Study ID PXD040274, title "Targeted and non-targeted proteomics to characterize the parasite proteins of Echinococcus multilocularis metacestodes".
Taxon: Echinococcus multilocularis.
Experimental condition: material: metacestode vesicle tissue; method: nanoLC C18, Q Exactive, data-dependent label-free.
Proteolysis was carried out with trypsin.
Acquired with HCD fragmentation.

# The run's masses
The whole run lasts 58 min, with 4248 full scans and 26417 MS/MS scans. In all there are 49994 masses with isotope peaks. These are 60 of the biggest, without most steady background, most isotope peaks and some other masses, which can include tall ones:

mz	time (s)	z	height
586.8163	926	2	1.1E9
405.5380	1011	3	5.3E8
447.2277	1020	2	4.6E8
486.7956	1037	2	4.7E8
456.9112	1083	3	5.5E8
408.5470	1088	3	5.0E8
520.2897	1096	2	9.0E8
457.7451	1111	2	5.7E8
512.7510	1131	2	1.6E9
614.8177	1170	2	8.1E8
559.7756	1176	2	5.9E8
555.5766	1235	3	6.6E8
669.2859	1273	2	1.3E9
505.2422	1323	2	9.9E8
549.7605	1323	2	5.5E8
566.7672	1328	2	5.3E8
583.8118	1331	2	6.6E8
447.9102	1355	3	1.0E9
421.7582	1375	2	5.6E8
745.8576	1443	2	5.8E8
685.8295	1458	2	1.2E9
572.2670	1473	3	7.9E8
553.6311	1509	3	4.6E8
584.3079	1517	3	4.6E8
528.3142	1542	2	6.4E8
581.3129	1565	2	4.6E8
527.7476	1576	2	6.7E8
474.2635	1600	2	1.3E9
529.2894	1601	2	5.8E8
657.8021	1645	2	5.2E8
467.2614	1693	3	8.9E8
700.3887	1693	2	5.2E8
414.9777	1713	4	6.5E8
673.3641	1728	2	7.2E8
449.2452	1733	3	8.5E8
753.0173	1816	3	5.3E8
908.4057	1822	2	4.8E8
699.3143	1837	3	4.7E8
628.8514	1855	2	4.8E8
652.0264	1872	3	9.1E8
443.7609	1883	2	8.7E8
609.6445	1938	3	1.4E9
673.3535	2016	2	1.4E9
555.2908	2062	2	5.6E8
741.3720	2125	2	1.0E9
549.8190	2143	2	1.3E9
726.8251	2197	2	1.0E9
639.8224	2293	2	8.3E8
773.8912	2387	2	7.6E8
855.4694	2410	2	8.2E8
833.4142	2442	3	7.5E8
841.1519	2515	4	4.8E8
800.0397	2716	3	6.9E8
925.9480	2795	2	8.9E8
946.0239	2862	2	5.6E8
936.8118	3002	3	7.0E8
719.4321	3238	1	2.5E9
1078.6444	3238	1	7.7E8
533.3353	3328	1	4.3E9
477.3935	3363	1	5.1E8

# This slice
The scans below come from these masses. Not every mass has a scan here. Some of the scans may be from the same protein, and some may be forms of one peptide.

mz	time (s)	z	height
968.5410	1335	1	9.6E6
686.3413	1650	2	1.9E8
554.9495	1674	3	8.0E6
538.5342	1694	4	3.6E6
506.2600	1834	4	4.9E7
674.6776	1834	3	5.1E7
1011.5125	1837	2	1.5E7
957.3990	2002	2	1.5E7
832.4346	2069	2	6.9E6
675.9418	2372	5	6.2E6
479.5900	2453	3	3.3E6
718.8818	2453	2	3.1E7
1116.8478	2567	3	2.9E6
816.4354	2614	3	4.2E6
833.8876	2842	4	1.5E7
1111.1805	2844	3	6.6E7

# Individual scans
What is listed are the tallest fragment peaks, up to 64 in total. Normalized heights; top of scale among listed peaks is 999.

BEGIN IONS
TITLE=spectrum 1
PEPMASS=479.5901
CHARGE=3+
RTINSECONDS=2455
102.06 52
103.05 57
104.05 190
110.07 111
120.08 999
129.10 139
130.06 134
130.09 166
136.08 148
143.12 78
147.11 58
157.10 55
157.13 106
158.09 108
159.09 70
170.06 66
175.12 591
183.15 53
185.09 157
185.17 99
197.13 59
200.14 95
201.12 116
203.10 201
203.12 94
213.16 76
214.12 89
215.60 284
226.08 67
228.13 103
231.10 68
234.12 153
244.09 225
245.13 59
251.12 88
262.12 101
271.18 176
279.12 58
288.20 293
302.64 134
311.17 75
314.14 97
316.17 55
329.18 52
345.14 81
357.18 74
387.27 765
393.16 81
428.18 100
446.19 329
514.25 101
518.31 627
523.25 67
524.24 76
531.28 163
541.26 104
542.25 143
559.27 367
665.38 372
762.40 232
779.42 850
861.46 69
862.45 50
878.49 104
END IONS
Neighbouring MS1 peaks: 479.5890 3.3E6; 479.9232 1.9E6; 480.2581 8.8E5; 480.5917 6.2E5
Fragment annotation:
* 102.06 = imm(E)
* 104.05 = imm(M)
* 120.08 = imm(F)
* 158.09 = y1-NH3
* 175.12 = y1
* 185.09 = b2-H2O
* 185.17 = IV-CO internal
* 200.14 = NI-CO internal
* 203.10 = b2
* 213.16 = IV internal
* 214.12 = VN internal
* 226.08 = EN-H2O internal
* 228.13 = NI internal
* 231.10 = TE internal
* 234.12 = NF-CO internal
* 244.09 = EN internal
* 251.12 = FM-CO internal
* 262.12 = NF internal
* 271.18 = y2-NH3
* 279.12 = FM internal
* 288.20 = y2
* 314.14 = b3-H2O
* 345.14 = TEN internal
* 357.18 = ENI internal
* 387.27 = y3
* 393.16 = NFM internal
* 428.18 = b4-H2O
* 446.19 = b4
* 518.31 = y4
* 531.28 = a5
* 541.26 = b5-H2O
* 542.25 = b5-NH3
* 559.27 = b5
* 665.38 = y5
* 762.40 = y6-NH3
* 779.42 = y6
* 861.46 = y7-NH3
* 878.49 = y7
Putative peptide: TTENIVNFMVLR
Est. probability: 99%
Protein: Protein disulfide-isomerase (EmuJ_001022300, A0A068YGS7)

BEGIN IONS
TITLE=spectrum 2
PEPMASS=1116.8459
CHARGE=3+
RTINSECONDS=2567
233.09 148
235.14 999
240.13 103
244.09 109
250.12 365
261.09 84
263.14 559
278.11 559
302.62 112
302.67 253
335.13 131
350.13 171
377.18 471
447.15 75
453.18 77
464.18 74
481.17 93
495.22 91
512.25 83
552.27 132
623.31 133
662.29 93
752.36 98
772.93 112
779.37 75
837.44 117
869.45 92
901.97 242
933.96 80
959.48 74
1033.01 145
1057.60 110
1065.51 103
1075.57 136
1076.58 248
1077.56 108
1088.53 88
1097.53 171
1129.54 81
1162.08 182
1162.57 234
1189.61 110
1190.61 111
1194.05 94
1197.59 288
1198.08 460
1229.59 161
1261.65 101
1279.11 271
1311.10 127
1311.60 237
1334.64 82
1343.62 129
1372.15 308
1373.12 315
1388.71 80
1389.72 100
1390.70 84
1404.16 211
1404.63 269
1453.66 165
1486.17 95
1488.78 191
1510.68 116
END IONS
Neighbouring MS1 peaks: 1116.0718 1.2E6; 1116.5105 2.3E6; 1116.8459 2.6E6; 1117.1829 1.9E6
Fragment annotation:
* 235.14 = a2
* 263.14 = b2
* 335.13 = NYG internal
* 350.13 = YGE internal
* 377.18 = b3
* 464.18 = NYGE internal
* 837.44 = y14-CH4SO^2
* 869.45 = y14^2
* 901.97 = y15-CH4SO^2
* 933.96 = y15^2
* 1129.54 = y18^2
* 1194.05 = y19^2
* 1197.59 = y20-CH4SO^2
* 1198.08 = y20-CH4SO^2 isotope
* 1229.59 = y20^2
* 1279.11 = y21-CH4SO^2
* 1311.10 = y21^2
* 1311.60 = y21^2 isotope
* 1404.16 = y23^2
Putative peptide: VYNYGEYAEEFDEERTTENIVNFM[Oxidation]VLR isolated at M+2
Est. probability: 85%
Protein: Protein disulfide-isomerase (EmuJ_001022300, A0A068YGS7)

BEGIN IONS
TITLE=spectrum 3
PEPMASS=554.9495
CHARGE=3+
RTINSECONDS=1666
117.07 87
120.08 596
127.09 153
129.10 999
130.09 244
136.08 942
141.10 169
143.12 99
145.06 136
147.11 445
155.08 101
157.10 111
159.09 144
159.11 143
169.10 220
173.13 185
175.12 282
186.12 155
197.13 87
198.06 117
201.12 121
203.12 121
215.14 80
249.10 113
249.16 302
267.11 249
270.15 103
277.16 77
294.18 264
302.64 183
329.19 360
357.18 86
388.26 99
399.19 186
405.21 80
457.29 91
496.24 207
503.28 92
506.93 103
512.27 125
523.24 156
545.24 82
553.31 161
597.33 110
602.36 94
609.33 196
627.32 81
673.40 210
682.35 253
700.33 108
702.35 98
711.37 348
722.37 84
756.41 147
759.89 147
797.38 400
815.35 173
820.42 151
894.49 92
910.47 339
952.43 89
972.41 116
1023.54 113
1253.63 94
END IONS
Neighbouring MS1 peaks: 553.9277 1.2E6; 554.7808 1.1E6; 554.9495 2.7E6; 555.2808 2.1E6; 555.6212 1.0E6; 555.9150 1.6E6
Fragment annotation:
* 117.07 = a2
* 129.10 = y1-H2O
* 130.09 = y1-NH3
* 136.08 = imm(Y)
* 145.06 = b2
* 147.11 = y1
* 270.15 = PAT internal
* 277.16 = y4^2
* 399.19 = y6^2
* 496.24 = PPATE internal
* 503.28 = y8-H2O^2
* 506.93 = y13^3
* 512.27 = y8^2
* 553.31 = y4
* 609.33 = PPATEI internal
* 627.32 = y10^2
* 682.35 = y5
* 702.35 = y12-H2O^2
* 711.37 = y12^2
* 759.89 = y13^2
* 797.38 = y6
* 910.47 = y7
* 1023.54 = y8
* 1253.63 = y10
Putative peptide: SGPPATEILDESRYK
Est. probability: 99%
Protein: Protein disulfide-isomerase (EmuJ_001022300, A0A068YGS7)

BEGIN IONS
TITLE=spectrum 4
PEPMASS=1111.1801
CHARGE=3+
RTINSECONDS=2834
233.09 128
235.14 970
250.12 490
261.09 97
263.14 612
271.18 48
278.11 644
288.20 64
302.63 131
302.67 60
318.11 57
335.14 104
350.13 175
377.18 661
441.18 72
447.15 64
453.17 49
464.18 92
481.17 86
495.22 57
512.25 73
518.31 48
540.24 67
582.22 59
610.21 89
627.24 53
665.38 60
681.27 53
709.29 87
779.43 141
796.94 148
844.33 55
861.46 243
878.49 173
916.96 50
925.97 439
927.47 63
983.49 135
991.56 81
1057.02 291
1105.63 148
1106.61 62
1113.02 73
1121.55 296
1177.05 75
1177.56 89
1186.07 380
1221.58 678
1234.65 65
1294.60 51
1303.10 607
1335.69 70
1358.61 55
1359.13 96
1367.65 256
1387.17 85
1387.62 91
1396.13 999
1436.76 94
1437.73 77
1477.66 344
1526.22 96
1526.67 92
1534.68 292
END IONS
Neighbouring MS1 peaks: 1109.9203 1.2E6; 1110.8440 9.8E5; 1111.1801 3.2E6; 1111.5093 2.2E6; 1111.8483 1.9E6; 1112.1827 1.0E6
Fragment annotation:
* 235.14 = a2
* 250.12 = YN-CO internal
* 263.14 = b2
* 271.18 = y2-NH3
* 278.11 = YN internal
* 288.20 = y2
* 335.14 = NYG internal
* 350.13 = YGE internal
* 377.18 = b3
* 441.18 = YNY internal
* 464.18 = NYGE internal
* 512.25 = a4
* 518.31 = y4
* 540.24 = b4
* 665.38 = y5
* 709.29 = b6-NH3
* 779.43 = y6
* 796.94 = y13^2
* 861.46 = y14^2
* 878.49 = y7
* 916.96 = y15-H2O^2
* 925.97 = y15^2
* 983.49 = y16^2
* 991.56 = y8
* 1057.02 = y17^2
* 1105.63 = y9
* 1113.02 = y18-NH3^2
* 1121.55 = y18^2
* 1177.05 = y19-H2O^2
* 1177.56 = y19-NH3^2
* 1186.07 = y19^2
* 1221.58 = y20^2
* 1234.65 = y10
* 1294.60 = y21-NH3^2
* 1303.10 = y21^2
* 1335.69 = y11
* 1358.61 = y22-H2O^2
* 1359.13 = y22-NH3^2
* 1367.65 = y22^2
* 1387.17 = y23-H2O^2
* 1387.62 = y23-NH3^2
* 1396.13 = y23^2
* 1436.76 = y12
* 1477.66 = y24^2
* 1526.22 = y25-NH3^2
* 1534.68 = y25^2
Putative peptide: VYNYGEYAEEFDEERTTENIVNFMVLR isolated at M+1
Est. probability: 99%
Protein: Protein disulfide-isomerase (EmuJ_001022300, A0A068YGS7)

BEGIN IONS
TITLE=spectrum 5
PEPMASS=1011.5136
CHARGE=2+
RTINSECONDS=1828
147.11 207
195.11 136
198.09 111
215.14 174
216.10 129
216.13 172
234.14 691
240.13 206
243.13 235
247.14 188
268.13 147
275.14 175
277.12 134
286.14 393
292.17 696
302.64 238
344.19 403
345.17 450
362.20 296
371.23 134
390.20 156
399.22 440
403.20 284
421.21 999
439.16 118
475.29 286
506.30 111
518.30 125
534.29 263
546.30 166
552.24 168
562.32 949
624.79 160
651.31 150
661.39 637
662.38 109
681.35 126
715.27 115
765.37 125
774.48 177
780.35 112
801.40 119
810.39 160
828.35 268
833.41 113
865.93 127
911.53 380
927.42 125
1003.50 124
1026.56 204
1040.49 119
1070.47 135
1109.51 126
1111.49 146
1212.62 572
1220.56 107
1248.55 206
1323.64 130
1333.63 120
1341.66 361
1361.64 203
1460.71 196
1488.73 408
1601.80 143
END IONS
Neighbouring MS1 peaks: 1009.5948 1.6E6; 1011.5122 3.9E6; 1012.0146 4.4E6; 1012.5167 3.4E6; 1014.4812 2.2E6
Fragment annotation:
* 147.11 = y1
* 198.09 = QS-H2O internal
* 215.14 = EL-CO internal
* 216.10 = QS internal
* 216.13 = y2-H2O
* 234.14 = y2
* 243.13 = EL internal
* 275.14 = b2-NH3
* 277.12 = FE internal
* 292.17 = b2
* 344.19 = y3-H2O
* 345.17 = y3-NH3
* 362.20 = y3
* 371.23 = KEL internal
* 390.20 = ELF internal
* 403.20 = b3-H2O
* 421.21 = b3
* 439.16 = GEDH internal
* 475.29 = y4
* 506.30 = a4
* 518.30 = KELF internal
* 534.29 = b4
* 562.32 = y5
* 624.79 = b10^2
* 661.39 = y6
* 765.37 = b13-H2O^2
* 774.48 = y7
* 810.39 = b6
* 865.93 = y15^2
* 911.53 = y8
* 1026.56 = y9
* 1111.49 = b9
* 1212.62 = y11
* 1220.56 = a10
* 1248.55 = b10
* 1323.64 = y12-H2O
* 1333.63 = a11
* 1341.66 = y12
* 1361.64 = b11
* 1460.71 = b12
* 1488.73 = y13
* 1601.80 = y14
Putative peptide: YKELFEGEDHIVSLQSK
Est. probability: 99%
Protein: Protein disulfide-isomerase (EmuJ_001022300, A0A068YGS7)

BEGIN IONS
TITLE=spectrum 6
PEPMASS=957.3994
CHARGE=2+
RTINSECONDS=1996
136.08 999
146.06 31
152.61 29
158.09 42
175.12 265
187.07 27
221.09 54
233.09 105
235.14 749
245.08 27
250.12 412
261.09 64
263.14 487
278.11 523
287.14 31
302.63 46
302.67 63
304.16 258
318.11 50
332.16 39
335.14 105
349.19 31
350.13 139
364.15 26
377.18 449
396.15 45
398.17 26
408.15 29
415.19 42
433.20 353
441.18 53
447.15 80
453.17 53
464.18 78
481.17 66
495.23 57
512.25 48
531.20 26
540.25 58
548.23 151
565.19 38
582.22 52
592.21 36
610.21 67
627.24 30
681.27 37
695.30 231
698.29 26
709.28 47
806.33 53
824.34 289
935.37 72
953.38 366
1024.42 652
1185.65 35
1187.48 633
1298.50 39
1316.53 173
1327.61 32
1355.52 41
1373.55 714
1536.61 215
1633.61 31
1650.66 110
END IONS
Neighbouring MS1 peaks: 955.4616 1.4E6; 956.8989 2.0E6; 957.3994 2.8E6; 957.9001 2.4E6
Fragment annotation:
* 136.08 = imm(Y)
* 158.09 = y1-NH3
* 175.12 = y1
* 187.07 = GE internal
* 221.09 = YG internal
* 235.14 = a2
* 245.08 = DE internal
* 250.12 = YN-CO internal
* 263.14 = b2
* 278.11 = YN internal
* 287.14 = y2-NH3
* 304.16 = y2
* 335.14 = NYG internal
* 349.19 = a3
* 350.13 = YGE internal
* 364.15 = EYA internal
* 377.18 = b3
* 415.19 = y3-H2O
* 433.20 = y3
* 441.18 = YNY internal
* 464.18 = NYGE internal
* 512.25 = a4
* 531.20 = y4-NH3
* 540.25 = b4
* 548.23 = y4
* 695.30 = y5
* 709.28 = b6-NH3
* 806.33 = y6-H2O
* 824.34 = y6
* 935.37 = y7-H2O
* 953.38 = y7
* 1024.42 = y8
* 1187.48 = y9
* 1316.53 = y10
* 1373.55 = y11
* 1536.61 = y12
* 1650.66 = y13
Putative peptide: VYNYGEYAEEFDEER isolated at M+1
Est. probability: 99%
Protein: Protein disulfide-isomerase (EmuJ_001022300, A0A068YGS7)

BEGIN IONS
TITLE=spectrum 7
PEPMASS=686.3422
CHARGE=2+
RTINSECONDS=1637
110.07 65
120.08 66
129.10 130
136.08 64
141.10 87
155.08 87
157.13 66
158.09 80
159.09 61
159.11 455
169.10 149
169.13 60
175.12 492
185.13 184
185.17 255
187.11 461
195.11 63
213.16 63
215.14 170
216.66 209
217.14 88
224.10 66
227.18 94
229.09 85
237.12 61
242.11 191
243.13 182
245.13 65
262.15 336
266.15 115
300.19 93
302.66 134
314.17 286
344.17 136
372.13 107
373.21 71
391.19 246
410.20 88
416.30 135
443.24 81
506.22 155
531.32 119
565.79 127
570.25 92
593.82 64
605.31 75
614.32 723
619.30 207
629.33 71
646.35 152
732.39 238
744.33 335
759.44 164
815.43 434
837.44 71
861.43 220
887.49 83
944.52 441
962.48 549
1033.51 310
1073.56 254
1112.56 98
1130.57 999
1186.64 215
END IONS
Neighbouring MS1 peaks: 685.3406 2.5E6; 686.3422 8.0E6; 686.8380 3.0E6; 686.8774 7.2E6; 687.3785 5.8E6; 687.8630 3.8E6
Relative to scan 3, the neutral mass is about 291.16 Da lighter. Shifted by that mass: scan 3's y4 to 262.15 (y2 here), y5 to 391.19 (y3 here), y6 to 506.22 (y4 here), y7 to 619.30 (y5 here), y8 to 732.39 (y6 here).
Fragment annotation:
* 141.10 = PA-CO internal
* 155.08 = GP internal
* 158.09 = y1-NH3
* 169.10 = PA internal
* 175.12 = y1
* 195.11 = PP internal
* 215.14 = EI-CO internal
* 224.10 = b3-H2O
* 227.18 = IL internal
* 242.11 = b3
* 243.13 = EI internal
* 262.15 = y2
* 266.15 = PPA internal
* 391.19 = y3
* 410.20 = b5
* 506.22 = y4
* 565.79 = y10^2
* 605.31 = y11-H2O^2
* 614.32 = y11^2
* 619.30 = y5
* 732.39 = y6
* 861.43 = y7
* 962.48 = y8
* 1033.51 = y9
* 1112.56 = y10-H2O
* 1130.57 = y10
Putative peptide: SGPPATEILDESR
Est. probability: 99%
Protein: Protein disulfide-isomerase (EmuJ_001022300, A0A068YGS7)
Further peaks fit a co-eluting peptide: SVLEGQLDDLKR (2+, m/z 686.88): b2 187.11, b3 300.19, y3 416.30, y4 531.32, y5 646.35, y6 759.44, y8 944.52, y9 1073.56, y10 1186.64

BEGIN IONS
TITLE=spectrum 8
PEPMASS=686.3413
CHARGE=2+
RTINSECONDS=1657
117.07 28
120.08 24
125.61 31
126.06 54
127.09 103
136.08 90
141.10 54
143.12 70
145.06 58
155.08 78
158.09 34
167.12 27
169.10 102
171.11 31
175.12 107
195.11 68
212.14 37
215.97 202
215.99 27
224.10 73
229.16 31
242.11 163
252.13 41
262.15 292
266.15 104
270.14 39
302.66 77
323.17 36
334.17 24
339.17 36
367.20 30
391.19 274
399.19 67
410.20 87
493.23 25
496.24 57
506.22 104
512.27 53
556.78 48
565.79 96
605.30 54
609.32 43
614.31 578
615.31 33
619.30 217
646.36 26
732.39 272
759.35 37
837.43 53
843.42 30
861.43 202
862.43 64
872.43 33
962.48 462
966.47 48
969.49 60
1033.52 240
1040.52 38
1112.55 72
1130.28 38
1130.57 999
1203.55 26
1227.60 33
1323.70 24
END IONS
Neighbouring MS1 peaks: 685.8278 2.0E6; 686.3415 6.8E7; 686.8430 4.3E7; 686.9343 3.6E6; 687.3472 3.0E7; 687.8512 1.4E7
Same precursor as scan 7 and at about the same time. Recurring here: scan 7's y5, y6, y7, y8, y9, y10, y10^2 and y11^2.
Fragment annotation:
* 117.07 = a2
* 127.09 = GP-CO internal
* 141.10 = PA-CO internal
* 145.06 = b2
* 155.08 = GP internal
* 158.09 = y1-NH3
* 167.12 = PP-CO internal
* 169.10 = PA internal
* 175.12 = y1
* 195.11 = PP internal
* 224.10 = b3-H2O
* 242.11 = b3
* 252.13 = GPP internal
* 262.15 = y2
* 266.15 = PPA internal
* 270.14 = PAT internal
* 323.17 = GPPA internal
* 339.17 = b4
* 367.20 = PPAT internal
* 391.19 = y3
* 399.19 = PATE internal
* 410.20 = b5
* 496.24 = PPATE internal
* 506.22 = y4
* 512.27 = PATEI internal
* 556.78 = y10-H2O^2
* 565.79 = y10^2
* 605.30 = y11-H2O^2
* 609.32 = PPATEI internal
* 614.31 = y11^2
* 619.30 = y5
* 732.39 = y6
* 843.42 = y7-H2O
* 861.43 = y7
* 962.48 = y8
* 1033.52 = y9
* 1112.55 = y10-H2O
* 1130.57 = y10
Putative peptide: SGPPATEILDESR
Est. probability: 99%
Protein: Protein disulfide-isomerase (EmuJ_001022300, A0A068YGS7)

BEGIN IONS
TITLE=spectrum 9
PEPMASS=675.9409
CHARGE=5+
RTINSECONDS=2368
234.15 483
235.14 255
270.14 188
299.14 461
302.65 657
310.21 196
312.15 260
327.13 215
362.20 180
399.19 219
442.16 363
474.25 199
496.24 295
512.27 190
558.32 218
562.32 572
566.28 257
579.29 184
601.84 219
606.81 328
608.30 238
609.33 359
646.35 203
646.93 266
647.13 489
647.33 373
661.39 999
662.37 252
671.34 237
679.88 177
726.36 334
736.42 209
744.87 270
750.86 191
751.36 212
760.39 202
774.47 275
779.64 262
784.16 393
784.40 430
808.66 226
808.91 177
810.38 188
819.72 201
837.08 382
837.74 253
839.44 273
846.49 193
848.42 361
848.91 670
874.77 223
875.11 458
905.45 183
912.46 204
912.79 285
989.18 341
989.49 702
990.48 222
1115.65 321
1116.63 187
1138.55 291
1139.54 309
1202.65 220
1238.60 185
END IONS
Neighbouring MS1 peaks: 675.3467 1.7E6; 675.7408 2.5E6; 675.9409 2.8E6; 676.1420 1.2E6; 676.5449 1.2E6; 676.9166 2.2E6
Fragment annotation:
* 234.15 = y2
* 270.14 = PAT internal
* 362.20 = y3
* 399.19 = PATE internal
* 496.24 = PPATE internal
* 562.32 = y5
* 606.81 = y11^2
* 609.33 = PPATEI internal
* 646.93 = y28^5
* 647.13 = y28^5 isotope
* 647.33 = y28^5 2nd isotope
* 661.39 = y6
* 671.34 = y12^2
* 744.87 = y13^2
* 774.47 = y7
* 837.08 = y21^3
* 874.77 = y22^3
* 905.45 = b24^3
* 912.46 = y23^3
* 989.18 = y25^3
Putative peptide: SGPPATEILDESRYKELFEGEDHIVSLQSK isolated at M+1
Est. probability: 90%
Protein: Protein disulfide-isomerase (EmuJ_001022300, A0A068YGS7)

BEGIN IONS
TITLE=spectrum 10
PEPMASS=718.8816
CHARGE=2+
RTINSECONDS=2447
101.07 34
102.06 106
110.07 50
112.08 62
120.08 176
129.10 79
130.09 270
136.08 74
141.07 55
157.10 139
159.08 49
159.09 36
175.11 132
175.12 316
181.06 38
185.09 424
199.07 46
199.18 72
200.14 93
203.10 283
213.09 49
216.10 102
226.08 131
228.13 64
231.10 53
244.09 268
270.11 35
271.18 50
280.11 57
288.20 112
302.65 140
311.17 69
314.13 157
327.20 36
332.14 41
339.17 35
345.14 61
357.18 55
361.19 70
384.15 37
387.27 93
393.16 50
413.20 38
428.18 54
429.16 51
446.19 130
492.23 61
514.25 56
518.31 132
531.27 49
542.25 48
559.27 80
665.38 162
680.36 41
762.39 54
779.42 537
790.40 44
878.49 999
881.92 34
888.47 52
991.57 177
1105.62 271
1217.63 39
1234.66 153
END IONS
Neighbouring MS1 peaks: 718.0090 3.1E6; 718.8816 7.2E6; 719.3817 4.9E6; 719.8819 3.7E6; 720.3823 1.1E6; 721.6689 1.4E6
Same neutral mass as scan 1, at another charge and at about the same time. Shared peaks include scan 1's b5, y1, y2, y3, y4, y5, y6 and y7.
Fragment annotation:
* 102.06 = imm(E)
* 120.08 = imm(F)
* 175.11 = a2
* 175.12 = y1
* 185.09 = b2-H2O
* 200.14 = NI-CO internal
* 203.10 = b2
* 213.09 = TE-H2O internal
* 216.10 = EN-CO internal
* 226.08 = EN-H2O internal
* 228.13 = NI internal
* 231.10 = TE internal
* 244.09 = EN internal
* 271.18 = y2-NH3
* 288.20 = y2
* 314.13 = b3-H2O
* 327.20 = NIV internal
* 332.14 = b3
* 339.17 = ENI-H2O internal
* 345.14 = TEN internal
* 357.18 = ENI internal
* 361.19 = VNF internal
* 387.27 = y3
* 393.16 = NFM internal
* 428.18 = b4-H2O
* 429.16 = b4-NH3
* 446.19 = b4
* 492.23 = VNFM internal
* 518.31 = y4
* 531.27 = a5
* 542.25 = b5-NH3
* 559.27 = b5
* 665.38 = y5
* 762.39 = y6-NH3
* 779.42 = y6
* 878.49 = y7
* 991.57 = y8
* 1105.62 = y9
* 1217.63 = y10-NH3
* 1234.66 = y10
Putative peptide: TTENIVNFMVLR
Est. probability: 99%
Protein: Protein disulfide-isomerase (EmuJ_001022300, A0A068YGS7)

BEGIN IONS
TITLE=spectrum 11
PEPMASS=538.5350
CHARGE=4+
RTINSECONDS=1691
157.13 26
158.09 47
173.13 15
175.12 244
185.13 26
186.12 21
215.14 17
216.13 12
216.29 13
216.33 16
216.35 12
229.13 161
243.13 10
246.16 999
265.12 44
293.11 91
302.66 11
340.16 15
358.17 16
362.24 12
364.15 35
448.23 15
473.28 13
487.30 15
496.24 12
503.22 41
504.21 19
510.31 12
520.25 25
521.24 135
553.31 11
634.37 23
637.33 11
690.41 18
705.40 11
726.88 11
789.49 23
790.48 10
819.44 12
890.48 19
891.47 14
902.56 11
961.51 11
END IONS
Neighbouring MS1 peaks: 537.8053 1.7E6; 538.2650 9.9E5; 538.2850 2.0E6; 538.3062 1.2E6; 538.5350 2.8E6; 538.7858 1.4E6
Fragment annotation:
* 362.24 = y3
* 473.28 = y4-NH3
* 690.41 = y6
* 726.88 = y13-NH3^2
* 789.49 = y7
* 902.56 = y8
Putative peptide: YKELFEGEDHIVSLQSKK isolated at M+1
Est. probability: 60%
Protein: Protein disulfide-isomerase (EmuJ_001022300, A0A068YGS7), if the peptide is right

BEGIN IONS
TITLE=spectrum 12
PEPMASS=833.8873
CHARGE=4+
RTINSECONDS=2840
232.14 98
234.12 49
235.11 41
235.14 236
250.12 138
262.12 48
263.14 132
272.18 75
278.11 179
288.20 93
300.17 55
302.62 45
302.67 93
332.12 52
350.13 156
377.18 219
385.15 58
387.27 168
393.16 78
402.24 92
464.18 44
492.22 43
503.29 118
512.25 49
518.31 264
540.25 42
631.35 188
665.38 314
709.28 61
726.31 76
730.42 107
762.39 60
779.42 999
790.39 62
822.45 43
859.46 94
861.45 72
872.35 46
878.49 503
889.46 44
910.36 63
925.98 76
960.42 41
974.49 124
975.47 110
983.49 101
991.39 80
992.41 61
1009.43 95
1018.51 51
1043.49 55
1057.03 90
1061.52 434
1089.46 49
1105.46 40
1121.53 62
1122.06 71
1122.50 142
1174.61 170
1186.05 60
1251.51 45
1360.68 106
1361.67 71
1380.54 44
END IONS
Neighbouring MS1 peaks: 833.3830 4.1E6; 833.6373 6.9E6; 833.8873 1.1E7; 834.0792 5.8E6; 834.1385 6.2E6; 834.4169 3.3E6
Fragment annotation:
* 234.12 = NF-CO internal
* 235.11 = YA internal
* 235.14 = a2
* 250.12 = YN-CO internal
* 262.12 = NF internal
* 263.14 = b2
* 278.11 = YN internal
* 288.20 = y2
* 350.13 = YGE internal
* 377.18 = b3
* 387.27 = y3
* 393.16 = NFM internal
* 464.18 = NYGE internal
* 512.25 = a4
* 518.31 = y4
* 540.25 = b4
* 665.38 = y5
* 709.28 = b6-NH3
* 726.31 = b6
* 762.39 = y6-NH3
* 779.42 = y6
* 861.45 = y14^2
* 872.35 = b7-NH3
* 878.49 = y7
* 925.98 = y15^2
* 960.42 = b8
* 974.49 = y16-H2O^2
* 983.49 = y16^2
* 1057.03 = y17^2
* 1089.46 = b9
* 1121.53 = y18^2
* 1186.05 = y19^2
Putative peptide: VYNYGEYAEEFDEERTTENIVNFMVLR isolated at M+2
Est. probability: 99%
Protein: Protein disulfide-isomerase (EmuJ_001022300, A0A068YGS7)

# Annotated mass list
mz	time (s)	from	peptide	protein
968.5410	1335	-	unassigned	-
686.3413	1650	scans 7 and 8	SGPPATEILDESR	Protein disulfide-isomerase (A0A068YGS7)
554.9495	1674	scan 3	SGPPATEILDESRYK	Protein disulfide-isomerase (A0A068YGS7)
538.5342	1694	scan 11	YKELFEGEDHIVSLQSKK isolated at M+1 (uncertain)	Protein disulfide-isomerase (A0A068YGS7), if the peptide is right
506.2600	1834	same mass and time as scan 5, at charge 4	YKELFEGEDHIVSLQSK	Protein disulfide-isomerase (A0A068YGS7)
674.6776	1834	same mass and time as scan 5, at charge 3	YKELFEGEDHIVSLQSK	Protein disulfide-isomerase (A0A068YGS7)
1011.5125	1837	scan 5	YKELFEGEDHIVSLQSK	Protein disulfide-isomerase (A0A068YGS7)
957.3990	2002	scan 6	VYNYGEYAEEFDEER isolated at M+1	Protein disulfide-isomerase (A0A068YGS7)
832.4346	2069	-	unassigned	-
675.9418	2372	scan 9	SGPPATEILDESRYKELFEGEDHIVSLQSK isolated at M+1	Protein disulfide-isomerase (A0A068YGS7)
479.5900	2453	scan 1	TTENIVNFMVLR	Protein disulfide-isomerase (A0A068YGS7)
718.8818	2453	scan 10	TTENIVNFMVLR	Protein disulfide-isomerase (A0A068YGS7)
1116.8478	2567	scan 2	VYNYGEYAEEFDEERTTENIVNFM[Oxidation]VLR isolated at M+2	Protein disulfide-isomerase (A0A068YGS7)
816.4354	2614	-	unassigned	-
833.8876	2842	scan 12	VYNYGEYAEEFDEERTTENIVNFMVLR isolated at M+2	Protein disulfide-isomerase (A0A068YGS7)
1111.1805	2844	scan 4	VYNYGEYAEEFDEERTTENIVNFMVLR isolated at M+1	Protein disulfide-isomerase (A0A068YGS7)

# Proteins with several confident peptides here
- Scans 1, 2, 3, 4, 5, 6, 7, 8, 9, 10 and 12: 7 peptides of Protein disulfide-isomerase (EmuJ_001022300, A0A068YGS7). These scans cover residues 332-388 of its 716 residues. Scan 11 may belong here too.